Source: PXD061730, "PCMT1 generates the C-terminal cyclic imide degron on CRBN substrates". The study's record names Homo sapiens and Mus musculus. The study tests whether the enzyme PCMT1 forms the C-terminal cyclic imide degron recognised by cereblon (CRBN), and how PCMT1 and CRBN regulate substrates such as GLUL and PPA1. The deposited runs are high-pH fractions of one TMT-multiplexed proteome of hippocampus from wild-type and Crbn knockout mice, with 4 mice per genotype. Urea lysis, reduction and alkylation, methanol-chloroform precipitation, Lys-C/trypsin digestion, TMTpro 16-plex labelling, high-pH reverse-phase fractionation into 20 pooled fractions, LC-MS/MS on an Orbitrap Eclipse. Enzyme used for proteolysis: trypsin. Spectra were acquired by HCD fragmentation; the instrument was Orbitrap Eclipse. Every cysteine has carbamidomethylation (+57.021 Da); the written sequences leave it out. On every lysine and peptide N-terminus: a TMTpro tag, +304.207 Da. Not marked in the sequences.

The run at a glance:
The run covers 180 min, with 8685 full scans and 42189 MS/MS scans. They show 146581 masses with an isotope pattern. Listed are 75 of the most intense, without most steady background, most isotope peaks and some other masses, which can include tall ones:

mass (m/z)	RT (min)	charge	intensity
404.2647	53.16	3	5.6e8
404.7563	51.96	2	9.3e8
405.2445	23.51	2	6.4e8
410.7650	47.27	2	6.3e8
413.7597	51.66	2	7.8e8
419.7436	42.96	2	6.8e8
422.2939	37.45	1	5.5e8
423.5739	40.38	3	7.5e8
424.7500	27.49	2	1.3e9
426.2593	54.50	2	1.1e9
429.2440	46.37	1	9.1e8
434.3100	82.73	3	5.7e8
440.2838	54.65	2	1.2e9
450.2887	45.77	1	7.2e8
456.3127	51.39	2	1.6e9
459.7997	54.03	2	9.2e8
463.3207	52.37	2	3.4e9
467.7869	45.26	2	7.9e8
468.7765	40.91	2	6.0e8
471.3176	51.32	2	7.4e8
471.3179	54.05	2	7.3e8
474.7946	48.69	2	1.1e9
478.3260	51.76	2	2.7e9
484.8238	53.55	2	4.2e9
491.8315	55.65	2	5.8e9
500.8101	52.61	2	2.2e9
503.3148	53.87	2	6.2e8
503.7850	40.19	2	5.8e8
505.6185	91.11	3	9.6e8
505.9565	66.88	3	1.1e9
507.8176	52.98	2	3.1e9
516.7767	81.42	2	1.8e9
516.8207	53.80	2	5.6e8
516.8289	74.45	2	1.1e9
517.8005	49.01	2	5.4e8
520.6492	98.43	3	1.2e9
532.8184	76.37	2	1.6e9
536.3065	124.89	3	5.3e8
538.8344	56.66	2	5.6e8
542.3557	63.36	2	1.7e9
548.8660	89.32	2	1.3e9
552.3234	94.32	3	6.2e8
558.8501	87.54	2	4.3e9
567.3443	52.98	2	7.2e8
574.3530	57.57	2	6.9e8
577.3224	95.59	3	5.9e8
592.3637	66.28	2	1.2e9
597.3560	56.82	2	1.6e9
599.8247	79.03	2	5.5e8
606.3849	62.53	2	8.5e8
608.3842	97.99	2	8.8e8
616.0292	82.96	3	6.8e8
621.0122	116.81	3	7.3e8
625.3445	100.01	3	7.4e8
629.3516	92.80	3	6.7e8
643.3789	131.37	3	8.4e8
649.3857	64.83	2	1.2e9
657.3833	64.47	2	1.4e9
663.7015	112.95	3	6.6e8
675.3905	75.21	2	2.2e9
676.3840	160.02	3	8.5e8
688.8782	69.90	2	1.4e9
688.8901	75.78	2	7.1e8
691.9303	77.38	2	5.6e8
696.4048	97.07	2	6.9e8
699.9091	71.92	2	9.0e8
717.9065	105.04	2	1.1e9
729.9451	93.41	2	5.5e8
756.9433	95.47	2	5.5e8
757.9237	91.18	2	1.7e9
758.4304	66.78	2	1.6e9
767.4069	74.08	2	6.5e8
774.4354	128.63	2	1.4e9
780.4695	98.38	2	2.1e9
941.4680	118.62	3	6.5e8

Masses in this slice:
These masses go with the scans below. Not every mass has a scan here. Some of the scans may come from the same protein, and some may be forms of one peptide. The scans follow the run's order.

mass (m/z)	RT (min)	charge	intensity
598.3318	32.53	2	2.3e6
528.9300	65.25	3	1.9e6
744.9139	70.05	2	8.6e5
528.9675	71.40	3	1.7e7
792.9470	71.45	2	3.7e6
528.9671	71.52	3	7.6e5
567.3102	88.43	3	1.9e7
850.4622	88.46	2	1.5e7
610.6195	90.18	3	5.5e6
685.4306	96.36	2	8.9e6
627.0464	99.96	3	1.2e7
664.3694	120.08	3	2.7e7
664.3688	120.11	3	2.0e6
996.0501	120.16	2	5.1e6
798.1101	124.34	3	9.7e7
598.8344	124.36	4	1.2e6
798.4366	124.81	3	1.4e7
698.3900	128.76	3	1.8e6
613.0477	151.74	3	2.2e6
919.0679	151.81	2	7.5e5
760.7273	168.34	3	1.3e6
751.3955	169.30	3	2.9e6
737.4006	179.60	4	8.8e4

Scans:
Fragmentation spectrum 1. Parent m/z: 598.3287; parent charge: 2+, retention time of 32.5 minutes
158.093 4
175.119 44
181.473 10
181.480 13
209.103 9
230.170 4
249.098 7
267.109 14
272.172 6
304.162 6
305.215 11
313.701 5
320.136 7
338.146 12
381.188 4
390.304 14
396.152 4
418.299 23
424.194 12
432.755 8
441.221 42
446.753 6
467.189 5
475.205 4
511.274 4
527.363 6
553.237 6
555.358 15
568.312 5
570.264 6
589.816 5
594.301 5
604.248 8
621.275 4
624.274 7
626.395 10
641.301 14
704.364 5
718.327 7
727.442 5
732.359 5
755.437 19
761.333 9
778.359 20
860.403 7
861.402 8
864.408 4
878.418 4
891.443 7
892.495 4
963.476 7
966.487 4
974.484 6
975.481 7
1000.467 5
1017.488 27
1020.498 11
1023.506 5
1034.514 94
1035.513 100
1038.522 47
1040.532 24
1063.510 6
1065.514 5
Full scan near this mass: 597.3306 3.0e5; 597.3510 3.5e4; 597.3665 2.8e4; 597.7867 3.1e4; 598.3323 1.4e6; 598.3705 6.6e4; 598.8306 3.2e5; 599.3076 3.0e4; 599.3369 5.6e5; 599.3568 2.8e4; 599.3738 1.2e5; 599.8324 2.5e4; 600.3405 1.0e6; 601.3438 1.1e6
Proposed sequence: LHAEHER - 99%
Annotation: 158.093 = y1-NH3 | 175.119 = y1 | 304.162 = y2 | 305.215 = intact tag | 320.136 = int HAE-H2O | 338.146 = int HAE | 390.304 = a1 | 396.152 = int EHE | 418.299 = b1 | 424.194 = y3-NH3 | 441.221 = y3 | 446.753 = b5(2+) | 467.189 = int AEHE | 475.205 = int HAEH | 511.274 = b6(2+) | 527.363 = a2 | 553.237 = y4-NH3 | 555.358 = b2 | 570.264 = y4 | 589.816 = precursor-NH3(2+) | 624.274 = y5-NH3 | 626.395 = b3 | 641.301 = y5 | 727.442 = a4 | 755.437 = b4 | 761.333 = y6-NH3 | 778.359 = y6 | 892.495 = b5

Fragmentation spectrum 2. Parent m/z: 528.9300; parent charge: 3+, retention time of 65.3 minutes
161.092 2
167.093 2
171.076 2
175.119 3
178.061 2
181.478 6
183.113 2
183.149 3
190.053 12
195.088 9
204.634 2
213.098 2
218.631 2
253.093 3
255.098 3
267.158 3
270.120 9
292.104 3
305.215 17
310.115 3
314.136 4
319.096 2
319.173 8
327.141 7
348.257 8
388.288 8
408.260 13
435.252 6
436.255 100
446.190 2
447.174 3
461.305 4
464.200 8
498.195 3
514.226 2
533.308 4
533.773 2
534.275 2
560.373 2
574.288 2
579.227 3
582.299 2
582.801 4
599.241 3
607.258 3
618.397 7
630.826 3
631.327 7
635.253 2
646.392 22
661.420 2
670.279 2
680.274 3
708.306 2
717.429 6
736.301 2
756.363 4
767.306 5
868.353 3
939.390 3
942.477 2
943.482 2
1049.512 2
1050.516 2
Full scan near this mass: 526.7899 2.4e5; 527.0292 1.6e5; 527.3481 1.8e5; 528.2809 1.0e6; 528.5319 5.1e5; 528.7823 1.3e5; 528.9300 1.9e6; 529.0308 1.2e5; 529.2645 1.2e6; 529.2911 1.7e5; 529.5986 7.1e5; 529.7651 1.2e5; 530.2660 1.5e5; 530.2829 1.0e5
Proposed sequence: MPLATSTDHGHN - 99%
Annotation: 167.093 = int HG-CO | 195.088 = int HG | 253.093 = y2-NH3 | 270.120 = y2 | 305.215 = intact tag | 310.115 = y3-NH3 | 327.141 = y3 | 408.260 = a1 | 436.255 = b1 | 446.190 = y4-H2O | 447.174 = y4-NH3 | 464.200 = y4 | 533.308 = b2 | 579.227 = y5 | 618.397 = a3 | 646.392 = b3 | 680.274 = y6 | 717.429 = b4 | 767.306 = y7 | 868.353 = y8 | 939.390 = y9

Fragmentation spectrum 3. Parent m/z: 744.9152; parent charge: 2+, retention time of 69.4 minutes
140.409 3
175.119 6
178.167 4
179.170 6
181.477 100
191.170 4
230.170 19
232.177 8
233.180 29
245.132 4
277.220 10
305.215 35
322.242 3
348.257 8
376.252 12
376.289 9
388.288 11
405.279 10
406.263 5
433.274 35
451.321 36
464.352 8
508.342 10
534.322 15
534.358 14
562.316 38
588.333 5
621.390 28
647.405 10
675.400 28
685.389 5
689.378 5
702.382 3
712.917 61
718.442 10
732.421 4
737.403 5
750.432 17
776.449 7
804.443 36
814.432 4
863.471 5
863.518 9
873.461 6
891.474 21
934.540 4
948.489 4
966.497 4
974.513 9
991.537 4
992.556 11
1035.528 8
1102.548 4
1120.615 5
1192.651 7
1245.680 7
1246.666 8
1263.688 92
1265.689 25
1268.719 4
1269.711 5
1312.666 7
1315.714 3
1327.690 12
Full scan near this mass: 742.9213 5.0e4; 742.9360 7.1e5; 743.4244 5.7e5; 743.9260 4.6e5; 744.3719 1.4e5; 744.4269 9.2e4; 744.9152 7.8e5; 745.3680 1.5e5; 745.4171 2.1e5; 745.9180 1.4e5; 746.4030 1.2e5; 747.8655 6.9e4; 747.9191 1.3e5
Proposed sequence: QELESM[Oxidation]K - 85%; QEIESM[Oxidation]K - 15%
Leucine and isoleucine cannot be told apart here.
Annotation, assuming the first: 305.215 = intact tag | 405.279 = a1 | 433.274 = b1 | 451.321 = y1 | 534.322 = a2 | 534.358 = y2-CH4SO | 562.316 = b2 | 621.390 = y3-CH4SO | 647.405 = a3 | 675.400 = b3 | 685.389 = y3 | 712.917 = precursor-CH4SO(2+) | 750.432 = y4-CH4SO | 776.449 = a4 | 804.443 = b4 | 814.432 = y4 | 863.518 = y5-CH4SO | 873.461 = b5-H2O | 891.474 = b5 | 974.513 = b6-CH4SO | 992.556 = y6-CH4SO

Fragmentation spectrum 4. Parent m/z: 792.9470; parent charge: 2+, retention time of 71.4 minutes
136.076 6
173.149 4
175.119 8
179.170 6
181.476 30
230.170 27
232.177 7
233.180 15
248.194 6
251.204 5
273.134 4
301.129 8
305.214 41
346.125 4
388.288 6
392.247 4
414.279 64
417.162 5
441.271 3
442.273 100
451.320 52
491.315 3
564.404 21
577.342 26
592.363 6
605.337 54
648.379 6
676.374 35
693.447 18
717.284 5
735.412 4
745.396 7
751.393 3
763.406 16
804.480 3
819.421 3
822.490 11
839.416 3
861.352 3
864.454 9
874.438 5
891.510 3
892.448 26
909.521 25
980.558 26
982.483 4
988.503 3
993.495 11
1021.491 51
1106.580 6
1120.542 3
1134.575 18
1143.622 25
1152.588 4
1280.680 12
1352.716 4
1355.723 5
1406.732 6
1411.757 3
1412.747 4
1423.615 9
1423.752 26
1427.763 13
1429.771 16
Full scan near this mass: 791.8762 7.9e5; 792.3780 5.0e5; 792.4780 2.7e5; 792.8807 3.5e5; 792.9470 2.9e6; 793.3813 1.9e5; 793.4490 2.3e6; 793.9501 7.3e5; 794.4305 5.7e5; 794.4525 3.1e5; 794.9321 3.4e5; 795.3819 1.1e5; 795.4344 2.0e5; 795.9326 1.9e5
Proposed sequence: HYASEEIK - 99%
Annotation: 136.076 = imm Y | 305.214 = intact tag | 346.125 = int SEE | 414.279 = a1 | 417.162 = int ASEE | 442.273 = b1 | 451.320 = y1 | 564.404 = y2 | 577.342 = a2 | 605.337 = b2 | 648.379 = a3 | 676.374 = b3 | 693.447 = y3 | 735.412 = a4 | 745.396 = b4-H2O | 763.406 = b4 | 804.480 = y4-H2O | 822.490 = y4 | 864.454 = a5 | 874.438 = b5-H2O | 891.510 = y5-H2O | 892.448 = b5 | 909.521 = y5 | 980.558 = y6 | 993.495 = a6 | 1021.491 = b6 | 1106.580 = a7 | 1134.575 = b7 | 1143.622 = y7

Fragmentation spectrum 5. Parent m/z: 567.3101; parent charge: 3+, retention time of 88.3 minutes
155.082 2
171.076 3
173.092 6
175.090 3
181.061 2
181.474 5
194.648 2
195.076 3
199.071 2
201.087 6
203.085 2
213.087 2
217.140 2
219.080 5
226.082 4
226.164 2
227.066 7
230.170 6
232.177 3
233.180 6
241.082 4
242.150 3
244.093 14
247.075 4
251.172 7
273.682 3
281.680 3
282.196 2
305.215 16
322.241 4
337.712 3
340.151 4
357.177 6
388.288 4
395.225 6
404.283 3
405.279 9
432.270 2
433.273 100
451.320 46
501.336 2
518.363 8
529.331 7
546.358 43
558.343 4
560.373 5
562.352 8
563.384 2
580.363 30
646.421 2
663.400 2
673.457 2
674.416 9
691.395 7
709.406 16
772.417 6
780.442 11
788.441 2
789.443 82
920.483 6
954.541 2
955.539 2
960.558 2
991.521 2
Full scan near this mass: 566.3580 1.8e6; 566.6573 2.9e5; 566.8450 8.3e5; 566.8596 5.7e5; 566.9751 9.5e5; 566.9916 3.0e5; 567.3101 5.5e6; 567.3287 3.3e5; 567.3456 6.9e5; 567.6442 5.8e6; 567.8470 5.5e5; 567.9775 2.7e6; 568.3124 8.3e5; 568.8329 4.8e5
Proposed sequence: QIQDMAEEK - 99%
Annotation: 173.092 = int AE-CO | 175.090 = int MA-CO | 201.087 = int AE | 203.085 = int MA | 219.080 = int DM-CO | 226.164 = y1(2+) | 242.150 = int IQ | 244.093 = int QD | 247.075 = int DM | 281.680 = y2-H2O(2+) | 305.215 = intact tag | 357.177 = int IQD | 405.279 = a1 | 433.273 = b1 | 451.320 = y1 | 518.363 = a2 | 529.331 = b2-NH3 | 546.358 = b2 | 562.352 = y2-H2O | 580.363 = y2 | 646.421 = a3 | 674.416 = b3 | 691.395 = y3-H2O | 709.406 = y3 | 772.417 = b4-NH3 | 780.442 = y4 | 789.443 = b4 | 920.483 = b5 | 991.521 = b6

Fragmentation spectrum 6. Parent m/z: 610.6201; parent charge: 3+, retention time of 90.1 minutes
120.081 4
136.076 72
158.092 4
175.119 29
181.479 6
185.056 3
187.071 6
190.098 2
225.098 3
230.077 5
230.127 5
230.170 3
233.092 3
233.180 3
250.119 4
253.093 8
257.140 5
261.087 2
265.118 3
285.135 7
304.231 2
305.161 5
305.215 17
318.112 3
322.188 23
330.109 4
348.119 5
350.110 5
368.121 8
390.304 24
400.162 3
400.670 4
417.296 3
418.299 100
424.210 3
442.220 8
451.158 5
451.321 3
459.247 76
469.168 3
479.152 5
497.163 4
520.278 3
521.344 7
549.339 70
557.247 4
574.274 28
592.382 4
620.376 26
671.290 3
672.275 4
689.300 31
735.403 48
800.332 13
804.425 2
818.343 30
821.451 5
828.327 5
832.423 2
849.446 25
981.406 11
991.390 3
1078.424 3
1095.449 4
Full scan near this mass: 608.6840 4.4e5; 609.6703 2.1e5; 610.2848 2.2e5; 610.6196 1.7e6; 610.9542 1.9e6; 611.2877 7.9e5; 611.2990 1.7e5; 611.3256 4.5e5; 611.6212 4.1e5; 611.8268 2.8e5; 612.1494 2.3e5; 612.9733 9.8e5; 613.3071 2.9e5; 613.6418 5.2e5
Proposed sequence: LMADNYEDDHFR - 99%
Annotation: 120.081 = imm F | 136.076 = imm Y | 158.092 = y1-NH3 | 175.119 = y1 | 187.071 = int AD | 225.098 = int DH-CO | 230.077 = int DN | 230.127 = y3(2+) | 253.093 = int DH | 257.140 = int HF-CO | 285.135 = int HF | 305.161 = y2-NH3 | 305.215 = intact tag | 318.112 = int MAD | 322.188 = y2 | 368.121 = int DDH | 390.304 = a1 | 400.162 = int DHF | 400.670 = y6-H2O(2+) | 418.299 = b1 | 442.220 = y3-NH3 | 459.247 = y3 | 497.163 = int EDDH | 521.344 = a2 | 549.339 = b2 | 557.247 = y4-NH3 | 574.274 = y4 | 592.382 = a3 | 620.376 = b3 | 671.290 = y5-H2O | 672.275 = y5-NH3 | 689.300 = y5 | 735.403 = b4 | 800.332 = y6-H2O | 818.343 = y6 | 821.451 = a5 | 832.423 = b5-NH3 | 849.446 = b5 | 981.406 = y7 | 1078.424 = y8-NH3 | 1095.449 = y8

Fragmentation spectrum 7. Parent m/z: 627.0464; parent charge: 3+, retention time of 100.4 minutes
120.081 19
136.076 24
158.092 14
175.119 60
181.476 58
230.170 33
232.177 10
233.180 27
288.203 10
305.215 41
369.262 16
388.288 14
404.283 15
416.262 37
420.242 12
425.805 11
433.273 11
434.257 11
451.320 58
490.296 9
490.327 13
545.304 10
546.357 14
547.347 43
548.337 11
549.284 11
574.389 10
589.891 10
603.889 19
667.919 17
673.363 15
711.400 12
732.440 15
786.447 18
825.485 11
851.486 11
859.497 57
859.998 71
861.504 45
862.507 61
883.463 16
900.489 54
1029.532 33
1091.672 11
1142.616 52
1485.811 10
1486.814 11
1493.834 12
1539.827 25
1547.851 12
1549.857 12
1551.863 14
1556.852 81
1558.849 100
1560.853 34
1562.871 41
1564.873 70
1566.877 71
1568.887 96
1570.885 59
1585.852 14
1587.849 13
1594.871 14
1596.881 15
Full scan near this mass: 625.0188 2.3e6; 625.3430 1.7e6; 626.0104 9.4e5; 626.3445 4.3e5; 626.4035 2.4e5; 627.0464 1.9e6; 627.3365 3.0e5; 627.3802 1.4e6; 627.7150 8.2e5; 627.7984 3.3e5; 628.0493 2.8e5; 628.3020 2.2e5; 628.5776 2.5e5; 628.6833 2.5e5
Proposed sequence: KIENLQEQLR - 99%
Annotation: 158.092 = y1-NH3 | 175.119 = y1 | 288.203 = y2 | 305.215 = intact tag | 369.262 = b1(2+) | 416.262 = y3 | 425.805 = b2(2+) | 490.327 = b3(2+) | 545.304 = y4 | 547.347 = b4(2+) | 603.889 = b5(2+) | 667.919 = b6(2+) | 673.363 = y5 | 732.440 = b7(2+) | 786.447 = y6 | 883.463 = y7-NH3 | 900.489 = y7 | 1029.532 = y8 | 1142.616 = y9

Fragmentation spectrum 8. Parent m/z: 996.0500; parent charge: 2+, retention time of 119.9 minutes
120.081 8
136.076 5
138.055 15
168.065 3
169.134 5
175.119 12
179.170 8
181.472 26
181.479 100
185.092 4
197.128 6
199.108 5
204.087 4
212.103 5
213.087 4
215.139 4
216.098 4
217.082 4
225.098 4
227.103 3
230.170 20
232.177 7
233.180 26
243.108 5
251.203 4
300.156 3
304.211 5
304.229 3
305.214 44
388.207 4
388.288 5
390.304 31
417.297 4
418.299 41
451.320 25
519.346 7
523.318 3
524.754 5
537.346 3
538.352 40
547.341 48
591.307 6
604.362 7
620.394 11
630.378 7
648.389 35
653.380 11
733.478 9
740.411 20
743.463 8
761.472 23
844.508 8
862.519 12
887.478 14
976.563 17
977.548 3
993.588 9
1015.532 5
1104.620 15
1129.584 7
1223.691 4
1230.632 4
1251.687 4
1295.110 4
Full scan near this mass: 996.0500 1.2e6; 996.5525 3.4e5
Proposed sequence: LETLTNQFSDSK - 99%
Annotation: 120.081 = imm F | 197.128 = int TL-H2O | 215.139 = int TL | 216.098 = int TN | 243.108 = int NQ | 305.214 = intact tag | 390.304 = a1 | 418.299 = b1 | 451.320 = y1 | 519.346 = a2 | 538.352 = y2 | 547.341 = b2 | 620.394 = a3 | 630.378 = b3-H2O | 648.389 = b3 | 653.380 = y3 | 733.478 = a4 | 740.411 = y4 | 743.463 = b4-H2O | 761.472 = b4 | 844.508 = b5-H2O | 862.519 = b5 | 887.478 = y5 | 976.563 = b6 | 1015.532 = y6 | 1104.620 = b7 | 1129.584 = y7 | 1223.691 = a8 | 1230.632 = y8 | 1251.687 = b8

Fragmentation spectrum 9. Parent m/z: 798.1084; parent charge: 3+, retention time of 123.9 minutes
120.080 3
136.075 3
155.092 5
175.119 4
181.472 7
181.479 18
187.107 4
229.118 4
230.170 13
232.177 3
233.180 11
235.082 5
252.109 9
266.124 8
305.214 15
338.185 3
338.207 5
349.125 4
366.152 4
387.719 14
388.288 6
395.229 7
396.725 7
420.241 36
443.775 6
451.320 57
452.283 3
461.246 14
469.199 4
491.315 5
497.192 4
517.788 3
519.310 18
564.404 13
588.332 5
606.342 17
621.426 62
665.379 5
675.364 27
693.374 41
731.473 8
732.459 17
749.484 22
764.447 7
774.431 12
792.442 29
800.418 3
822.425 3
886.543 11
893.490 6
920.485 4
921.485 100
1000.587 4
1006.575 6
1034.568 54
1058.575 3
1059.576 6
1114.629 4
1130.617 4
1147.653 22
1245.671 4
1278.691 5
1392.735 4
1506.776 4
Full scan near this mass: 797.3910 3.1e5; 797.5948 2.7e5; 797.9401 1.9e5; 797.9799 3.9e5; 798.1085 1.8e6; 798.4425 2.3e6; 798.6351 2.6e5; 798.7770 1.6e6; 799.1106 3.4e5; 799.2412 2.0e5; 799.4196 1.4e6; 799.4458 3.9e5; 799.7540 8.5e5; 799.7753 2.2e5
Proposed sequence: DVSSVELLMNNHQGIK - 99%
Annotation: 187.107 = int VS | 229.118 = int VE | 252.109 = int NH | 266.124 = int HQ | 305.214 = intact tag | 366.152 = int NNH | 420.241 = b1 | 443.775 = y5(2+) | 451.320 = y1 | 491.315 = a2 | 497.192 = int MNNH | 519.310 = b2 | 564.404 = y2 | 588.332 = b3-H2O | 606.342 = b3 | 621.426 = y3 | 665.379 = a4 | 675.364 = b4-H2O | 693.374 = b4 | 731.473 = y4-H2O | 732.459 = y4-NH3 | 749.484 = y4 | 764.447 = a5 | 774.431 = b5-H2O | 792.442 = b5 | 822.425 = b12(2+) | 886.543 = y5 | 893.490 = a6 | 921.485 = b6 | 1000.587 = y6 | 1006.575 = a7 | 1034.568 = b7 | 1114.629 = y7 | 1147.653 = b8 | 1245.671 = y8 | 1278.691 = b9 | 1392.735 = b10 | 1506.776 = b11

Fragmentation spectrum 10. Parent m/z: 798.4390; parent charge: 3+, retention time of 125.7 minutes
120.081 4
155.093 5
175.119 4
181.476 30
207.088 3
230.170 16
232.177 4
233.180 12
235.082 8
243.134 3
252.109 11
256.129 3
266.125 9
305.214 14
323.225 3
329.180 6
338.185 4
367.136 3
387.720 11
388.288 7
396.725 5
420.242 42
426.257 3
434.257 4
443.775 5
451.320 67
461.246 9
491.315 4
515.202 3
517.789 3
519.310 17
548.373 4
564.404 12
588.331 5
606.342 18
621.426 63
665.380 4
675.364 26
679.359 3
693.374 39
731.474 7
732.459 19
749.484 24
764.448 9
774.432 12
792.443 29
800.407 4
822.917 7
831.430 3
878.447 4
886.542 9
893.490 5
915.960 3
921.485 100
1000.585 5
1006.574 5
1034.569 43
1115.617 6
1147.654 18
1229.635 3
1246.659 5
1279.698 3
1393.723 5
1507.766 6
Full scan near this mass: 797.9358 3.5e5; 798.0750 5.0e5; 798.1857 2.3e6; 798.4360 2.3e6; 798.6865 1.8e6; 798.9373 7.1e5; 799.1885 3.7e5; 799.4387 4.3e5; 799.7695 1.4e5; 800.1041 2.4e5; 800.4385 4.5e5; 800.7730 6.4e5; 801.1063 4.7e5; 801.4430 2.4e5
Relative to scan 9, this peptide measures about 0.99 Da heavier. The peaks in common include that scan's b8, y1, y2, y3, y4, y5, y5(2+) and y6. Moved by the same mass, divided by the ion's charge: scan 9's b10 to 1393.723, b11 to 1507.766, b12(2+) to 822.917, y7 to 1115.617, y8 to 1246.659.
Proposed sequence: DVSSVELLMN[Deamidated]NHQGIK - 98%
Annotation: 243.134 = int EL | 252.109 = int NH | 266.125 = int HQ | 305.214 = intact tag | 367.136 = int N[Deamidated]NH | 420.242 = b1 | 443.775 = y5(2+) | 451.320 = y1 | 491.315 = a2 | 519.310 = b2 | 564.404 = y2 | 588.331 = b3-H2O | 606.342 = b3 | 621.426 = y3 | 665.380 = a4 | 675.364 = b4-H2O | 693.374 = b4 | 731.474 = y4-H2O | 732.459 = y4-NH3 | 749.484 = y4 | 764.448 = a5 | 774.432 = b5-H2O | 792.443 = b5 | 822.917 = b12(2+) | 886.542 = y5 | 893.490 = a6 | 921.485 = b6 | 1000.585 = y6 | 1006.574 = a7 | 1034.569 = b7 | 1115.617 = y7 | 1147.654 = b8 | 1229.635 = y8-NH3 | 1246.659 = y8 | 1393.723 = b10 | 1507.766 = b11

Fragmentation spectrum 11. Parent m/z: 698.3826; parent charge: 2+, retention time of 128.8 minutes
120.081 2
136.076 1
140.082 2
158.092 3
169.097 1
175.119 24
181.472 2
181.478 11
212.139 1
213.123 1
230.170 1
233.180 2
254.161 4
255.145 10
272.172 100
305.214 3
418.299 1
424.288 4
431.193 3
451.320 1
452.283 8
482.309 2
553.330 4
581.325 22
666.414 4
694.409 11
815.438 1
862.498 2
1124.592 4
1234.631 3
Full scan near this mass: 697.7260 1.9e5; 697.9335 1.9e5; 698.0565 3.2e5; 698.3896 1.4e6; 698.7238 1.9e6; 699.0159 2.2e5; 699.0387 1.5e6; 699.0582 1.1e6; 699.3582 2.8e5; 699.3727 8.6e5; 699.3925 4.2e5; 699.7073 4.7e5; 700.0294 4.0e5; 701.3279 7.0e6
Proposed sequence: FELPAFDPR - 99%
Annotation: 120.081 = imm F | 158.092 = y1-NH3 | 169.097 = int PA | 175.119 = y1 | 254.161 = y2-H2O | 255.145 = y2-NH3 | 272.172 = y2 | 305.214 = intact tag | 424.288 = a1 | 431.193 = int PAFD | 452.283 = b1 | 553.330 = a2 | 581.325 = b2 | 666.414 = a3 | 694.409 = b3 | 815.438 = y7 | 862.498 = b5 | 1124.592 = b7

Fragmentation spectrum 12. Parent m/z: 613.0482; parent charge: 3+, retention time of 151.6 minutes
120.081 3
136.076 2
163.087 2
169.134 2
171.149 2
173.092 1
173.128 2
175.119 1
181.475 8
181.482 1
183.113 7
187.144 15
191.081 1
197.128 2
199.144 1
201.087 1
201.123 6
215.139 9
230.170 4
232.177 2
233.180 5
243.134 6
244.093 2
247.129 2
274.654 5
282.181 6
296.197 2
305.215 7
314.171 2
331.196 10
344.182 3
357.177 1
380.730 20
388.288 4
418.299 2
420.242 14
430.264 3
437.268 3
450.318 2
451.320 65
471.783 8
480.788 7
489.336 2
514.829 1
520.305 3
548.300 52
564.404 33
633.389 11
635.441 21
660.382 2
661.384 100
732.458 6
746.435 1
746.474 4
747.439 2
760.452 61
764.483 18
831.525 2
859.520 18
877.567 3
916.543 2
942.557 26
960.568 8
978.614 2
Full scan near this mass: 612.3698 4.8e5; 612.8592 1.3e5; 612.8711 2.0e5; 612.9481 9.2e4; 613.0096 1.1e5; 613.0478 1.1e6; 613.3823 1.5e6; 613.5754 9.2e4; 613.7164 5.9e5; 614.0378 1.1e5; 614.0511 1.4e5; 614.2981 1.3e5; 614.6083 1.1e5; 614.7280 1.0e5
Proposed sequence: DQLVVTIEALK - 99%
Annotation: 171.149 = int VV-CO | 173.092 = int EA-CO | 173.128 = int VT-CO | 183.113 = int VT-H2O | 187.144 = int TI-CO | 197.128 = int TI-H2O | 199.144 = int VV | 201.087 = int EA | 201.123 = int VT | 215.139 = int TI | 243.134 = int IE | 305.215 = intact tag | 314.171 = int IEA | 344.182 = int TIE | 420.242 = b1 | 451.320 = y1 | 520.305 = a2 | 548.300 = b2 | 564.404 = y2 | 633.389 = a3 | 635.441 = y3 | 661.384 = b3 | 732.458 = a4 | 746.474 = y4-H2O | 760.452 = b4 | 764.483 = y4 | 831.525 = a5 | 859.520 = b5 | 877.567 = y5 | 942.557 = b6-H2O | 960.568 = b6 | 978.614 = y6

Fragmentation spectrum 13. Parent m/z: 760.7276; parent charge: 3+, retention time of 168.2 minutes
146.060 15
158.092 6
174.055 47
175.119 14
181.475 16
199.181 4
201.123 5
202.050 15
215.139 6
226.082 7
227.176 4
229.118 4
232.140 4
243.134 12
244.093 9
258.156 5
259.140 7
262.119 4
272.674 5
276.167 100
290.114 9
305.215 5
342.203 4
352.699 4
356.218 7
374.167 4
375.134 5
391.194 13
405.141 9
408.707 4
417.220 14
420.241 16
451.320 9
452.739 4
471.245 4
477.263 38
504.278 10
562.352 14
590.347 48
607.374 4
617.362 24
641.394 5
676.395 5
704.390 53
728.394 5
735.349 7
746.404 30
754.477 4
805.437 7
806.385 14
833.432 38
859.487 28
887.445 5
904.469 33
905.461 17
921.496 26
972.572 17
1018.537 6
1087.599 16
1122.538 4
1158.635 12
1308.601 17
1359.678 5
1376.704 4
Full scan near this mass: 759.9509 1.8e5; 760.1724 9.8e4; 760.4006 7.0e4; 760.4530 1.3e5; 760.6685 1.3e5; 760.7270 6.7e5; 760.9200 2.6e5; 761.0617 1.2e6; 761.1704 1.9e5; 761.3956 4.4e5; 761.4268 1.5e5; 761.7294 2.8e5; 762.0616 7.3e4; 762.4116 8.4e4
Proposed sequence: DGLNEAW[Dioxidation]ADLLELIDTR - 90%
Annotation: 158.092 = y1-NH3 | 175.119 = y1 | 199.181 = int LL-CO | 201.123 = int DL-CO | 215.139 = int LE-CO | 226.082 = int NE-H2O | 227.176 = int LL | 229.118 = int DL | 243.134 = int LE | 244.093 = int NE | 258.156 = y2-H2O | 259.140 = y2-NH3 | 262.119 = int AW[Dioxidation]-CO | 276.167 = y2 | 290.114 = int AW[Dioxidation] | 305.215 = intact tag | 342.203 = int DLL | 356.218 = int LLE | 374.167 = y3-NH3 | 391.194 = y3 | 405.141 = int W[Dioxidation]AD | 420.241 = b1 | 471.245 = int DLLE | 477.263 = b2 | 504.278 = y4 | 562.352 = a3 | 590.347 = b3 | 617.362 = y5 | 676.395 = a4 | 704.390 = b4 | 728.394 = y6-H2O | 746.404 = y6 | 805.437 = a5 | 833.432 = b5 | 859.487 = y7 | 887.445 = b6-NH3 | 904.469 = b6 | 972.572 = y8 | 1087.599 = y9 | 1122.538 = b7 | 1158.635 = y10 | 1308.601 = b9 | 1359.678 = y11-NH3 | 1376.704 = y11

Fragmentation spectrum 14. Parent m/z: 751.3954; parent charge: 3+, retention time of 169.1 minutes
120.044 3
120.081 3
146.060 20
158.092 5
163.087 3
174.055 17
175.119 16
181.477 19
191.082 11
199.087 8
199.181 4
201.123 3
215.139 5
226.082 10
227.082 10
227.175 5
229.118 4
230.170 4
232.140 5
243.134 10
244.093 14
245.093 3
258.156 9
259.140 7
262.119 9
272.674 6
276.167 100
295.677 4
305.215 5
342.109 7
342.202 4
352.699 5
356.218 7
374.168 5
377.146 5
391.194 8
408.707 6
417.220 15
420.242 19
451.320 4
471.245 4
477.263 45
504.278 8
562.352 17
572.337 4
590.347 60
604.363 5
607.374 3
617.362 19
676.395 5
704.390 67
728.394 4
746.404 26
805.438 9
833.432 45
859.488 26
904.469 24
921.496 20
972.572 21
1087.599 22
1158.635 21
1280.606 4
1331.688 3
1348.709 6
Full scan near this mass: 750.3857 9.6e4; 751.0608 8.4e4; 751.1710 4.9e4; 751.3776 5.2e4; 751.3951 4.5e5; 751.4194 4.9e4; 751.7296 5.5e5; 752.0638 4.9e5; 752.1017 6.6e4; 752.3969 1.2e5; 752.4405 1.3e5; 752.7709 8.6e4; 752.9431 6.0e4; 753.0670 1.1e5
Against scan 13, the neutral mass is about 28.00 Da lighter. Recurring here: that scan's y3, y4, y5, y6, y7, y8, y9 and y10. Moved by the same mass: that scan's b9 to 1280.606, y11 to 1348.709.
Proposed sequence: DGLNEAW[Trp->Kynurenin]ADLLELIDTR - 90%
Annotation: 158.092 = y1-NH3 | 175.119 = y1 | 199.181 = int LL-CO | 201.123 = int DL-CO | 215.139 = int LE-CO | 226.082 = int NE-H2O | 227.175 = int LL | 229.118 = int DL | 243.134 = int LE | 244.093 = int NE | 258.156 = y2-H2O | 259.140 = y2-NH3 | 262.119 = int AW[Trp->Kynurenin] | 276.167 = y2 | 305.215 = intact tag | 342.202 = int DLL | 356.218 = int LLE | 374.168 = y3-NH3 | 377.146 = int W[Trp->Kynurenin]AD | 391.194 = y3 | 420.242 = b1 | 471.245 = int DLLE | 477.263 = b2 | 504.278 = y4 | 562.352 = a3 | 572.337 = b3-H2O | 590.347 = b3 | 617.362 = y5 | 676.395 = a4 | 704.390 = b4 | 728.394 = y6-H2O | 746.404 = y6 | 805.438 = a5 | 833.432 = b5 | 859.488 = y7 | 904.469 = b6 | 972.572 = y8 | 1087.599 = y9 | 1158.635 = y10 | 1280.606 = b9 | 1331.688 = y11-NH3 | 1348.709 = y11

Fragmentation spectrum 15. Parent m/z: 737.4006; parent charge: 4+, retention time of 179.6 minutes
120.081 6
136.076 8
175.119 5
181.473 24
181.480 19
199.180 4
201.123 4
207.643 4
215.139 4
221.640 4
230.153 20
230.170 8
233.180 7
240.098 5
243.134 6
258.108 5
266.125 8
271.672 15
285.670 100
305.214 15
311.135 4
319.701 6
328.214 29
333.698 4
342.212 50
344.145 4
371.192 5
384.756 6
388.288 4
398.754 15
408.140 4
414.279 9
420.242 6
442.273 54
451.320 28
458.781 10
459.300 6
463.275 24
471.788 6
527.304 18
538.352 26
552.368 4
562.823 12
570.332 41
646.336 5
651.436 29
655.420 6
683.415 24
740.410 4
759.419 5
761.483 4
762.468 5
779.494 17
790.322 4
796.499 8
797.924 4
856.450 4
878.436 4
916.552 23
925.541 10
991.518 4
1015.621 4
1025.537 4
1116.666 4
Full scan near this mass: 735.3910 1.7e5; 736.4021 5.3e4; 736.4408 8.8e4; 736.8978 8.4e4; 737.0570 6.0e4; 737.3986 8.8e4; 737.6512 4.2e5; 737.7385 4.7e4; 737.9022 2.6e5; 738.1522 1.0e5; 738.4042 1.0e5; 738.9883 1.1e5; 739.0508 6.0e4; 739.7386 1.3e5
Proposed sequence: HQILEQAVEDYAETVHQLSK - 99%
Annotation: 136.076 = imm Y | 201.123 = int TV | 215.139 = int LE-CO | 221.640 = b1(2+) | 240.098 = int EQ-H2O | 243.134 = int LE | 258.108 = int EQ | 266.125 = int HQ | 285.670 = b2(2+) | 305.214 = intact tag | 333.698 = b3-NH3(2+) | 342.212 = b3(2+) | 344.145 = int VED | 371.192 = int LEQ | 398.754 = b4(2+) | 408.140 = int EDY | 414.279 = a1 | 442.273 = b1 | 451.320 = y1 | 458.781 = y5(2+) | 463.275 = b5(2+) | 527.304 = b6(2+) | 538.352 = y2 | 562.823 = b7(2+) | 570.332 = b2 | 651.436 = y3 | 655.420 = a3 | 683.415 = b3 | 740.410 = y10(2+) | 761.483 = y4-H2O | 762.468 = y4-NH3 | 779.494 = y4 | 796.499 = b4 | 797.924 = y11(2+) | 916.552 = y5 | 925.541 = b5 | 1015.621 = y6 | 1116.666 = y7

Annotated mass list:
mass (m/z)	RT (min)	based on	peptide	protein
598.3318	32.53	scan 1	LHAEHER	Erc1
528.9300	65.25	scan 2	MPLATSTDHGHN	Sptbn1
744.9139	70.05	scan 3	QELESM[Oxidation]K	Erc1 (or a close relative)
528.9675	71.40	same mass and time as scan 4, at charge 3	HYASEEIK	Sptbn1
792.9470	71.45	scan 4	HYASEEIK	Sptbn1
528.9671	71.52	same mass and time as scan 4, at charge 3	HYASEEIK	Sptbn1
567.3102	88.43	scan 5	QIQDMAEEK	Erc1
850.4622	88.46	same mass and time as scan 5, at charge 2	QIQDMAEEK	Erc1
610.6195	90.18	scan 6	LMADNYEDDHFR	Erc1
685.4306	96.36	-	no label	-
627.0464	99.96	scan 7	KIENLQEQLR	Erc1 (or a close relative)
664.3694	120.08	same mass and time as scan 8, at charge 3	LETLTNQFSDSK	Erc1
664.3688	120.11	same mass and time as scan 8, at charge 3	LETLTNQFSDSK	Erc1
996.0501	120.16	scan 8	LETLTNQFSDSK	Erc1
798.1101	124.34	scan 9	DVSSVELLMNNHQGIK	Sptbn1
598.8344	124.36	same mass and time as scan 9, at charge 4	DVSSVELLMNNHQGIK	Sptbn1
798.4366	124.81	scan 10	DVSSVELLMN[Deamidated]NHQGIK	Sptbn1
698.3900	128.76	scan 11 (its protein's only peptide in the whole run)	FELPAFDPR	Pnkp (rests on one peptide)
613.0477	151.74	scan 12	DQLVVTIEALK	Ppfia1
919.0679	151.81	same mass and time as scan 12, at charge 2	DQLVVTIEALK	Ppfia1
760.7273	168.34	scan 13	DGLNEAW[Dioxidation]ADLLELIDTR	Sptbn1
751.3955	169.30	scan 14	DGLNEAW[Trp->Kynurenin]ADLLELIDTR	Sptbn1
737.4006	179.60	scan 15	HQILEQAVEDYAETVHQLSK	Sptbn1

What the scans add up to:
- Scans 1, 3, 5, 6, 7 and 8: 6 peptides of ELKS/Rab6-interacting/CAST family member 1 (Erc1, Q99MI1). These scans cover residues 270-276, 489-500, 544-552, 579-588, 890-896 and 986-997 of its 1120 residues. 2 of the peptides could also come from a close relative.
- Scans 2, 4, 9, 10, 13, 14 and 15: 5 peptides of Spectrin beta chain, non-erythrocytic 1 (Sptbn1, Q62261). These scans cover residues 1505-1516, 1634-1653, 1781-1797, 1942-1957 and 1982-1989 of its 2363 residues.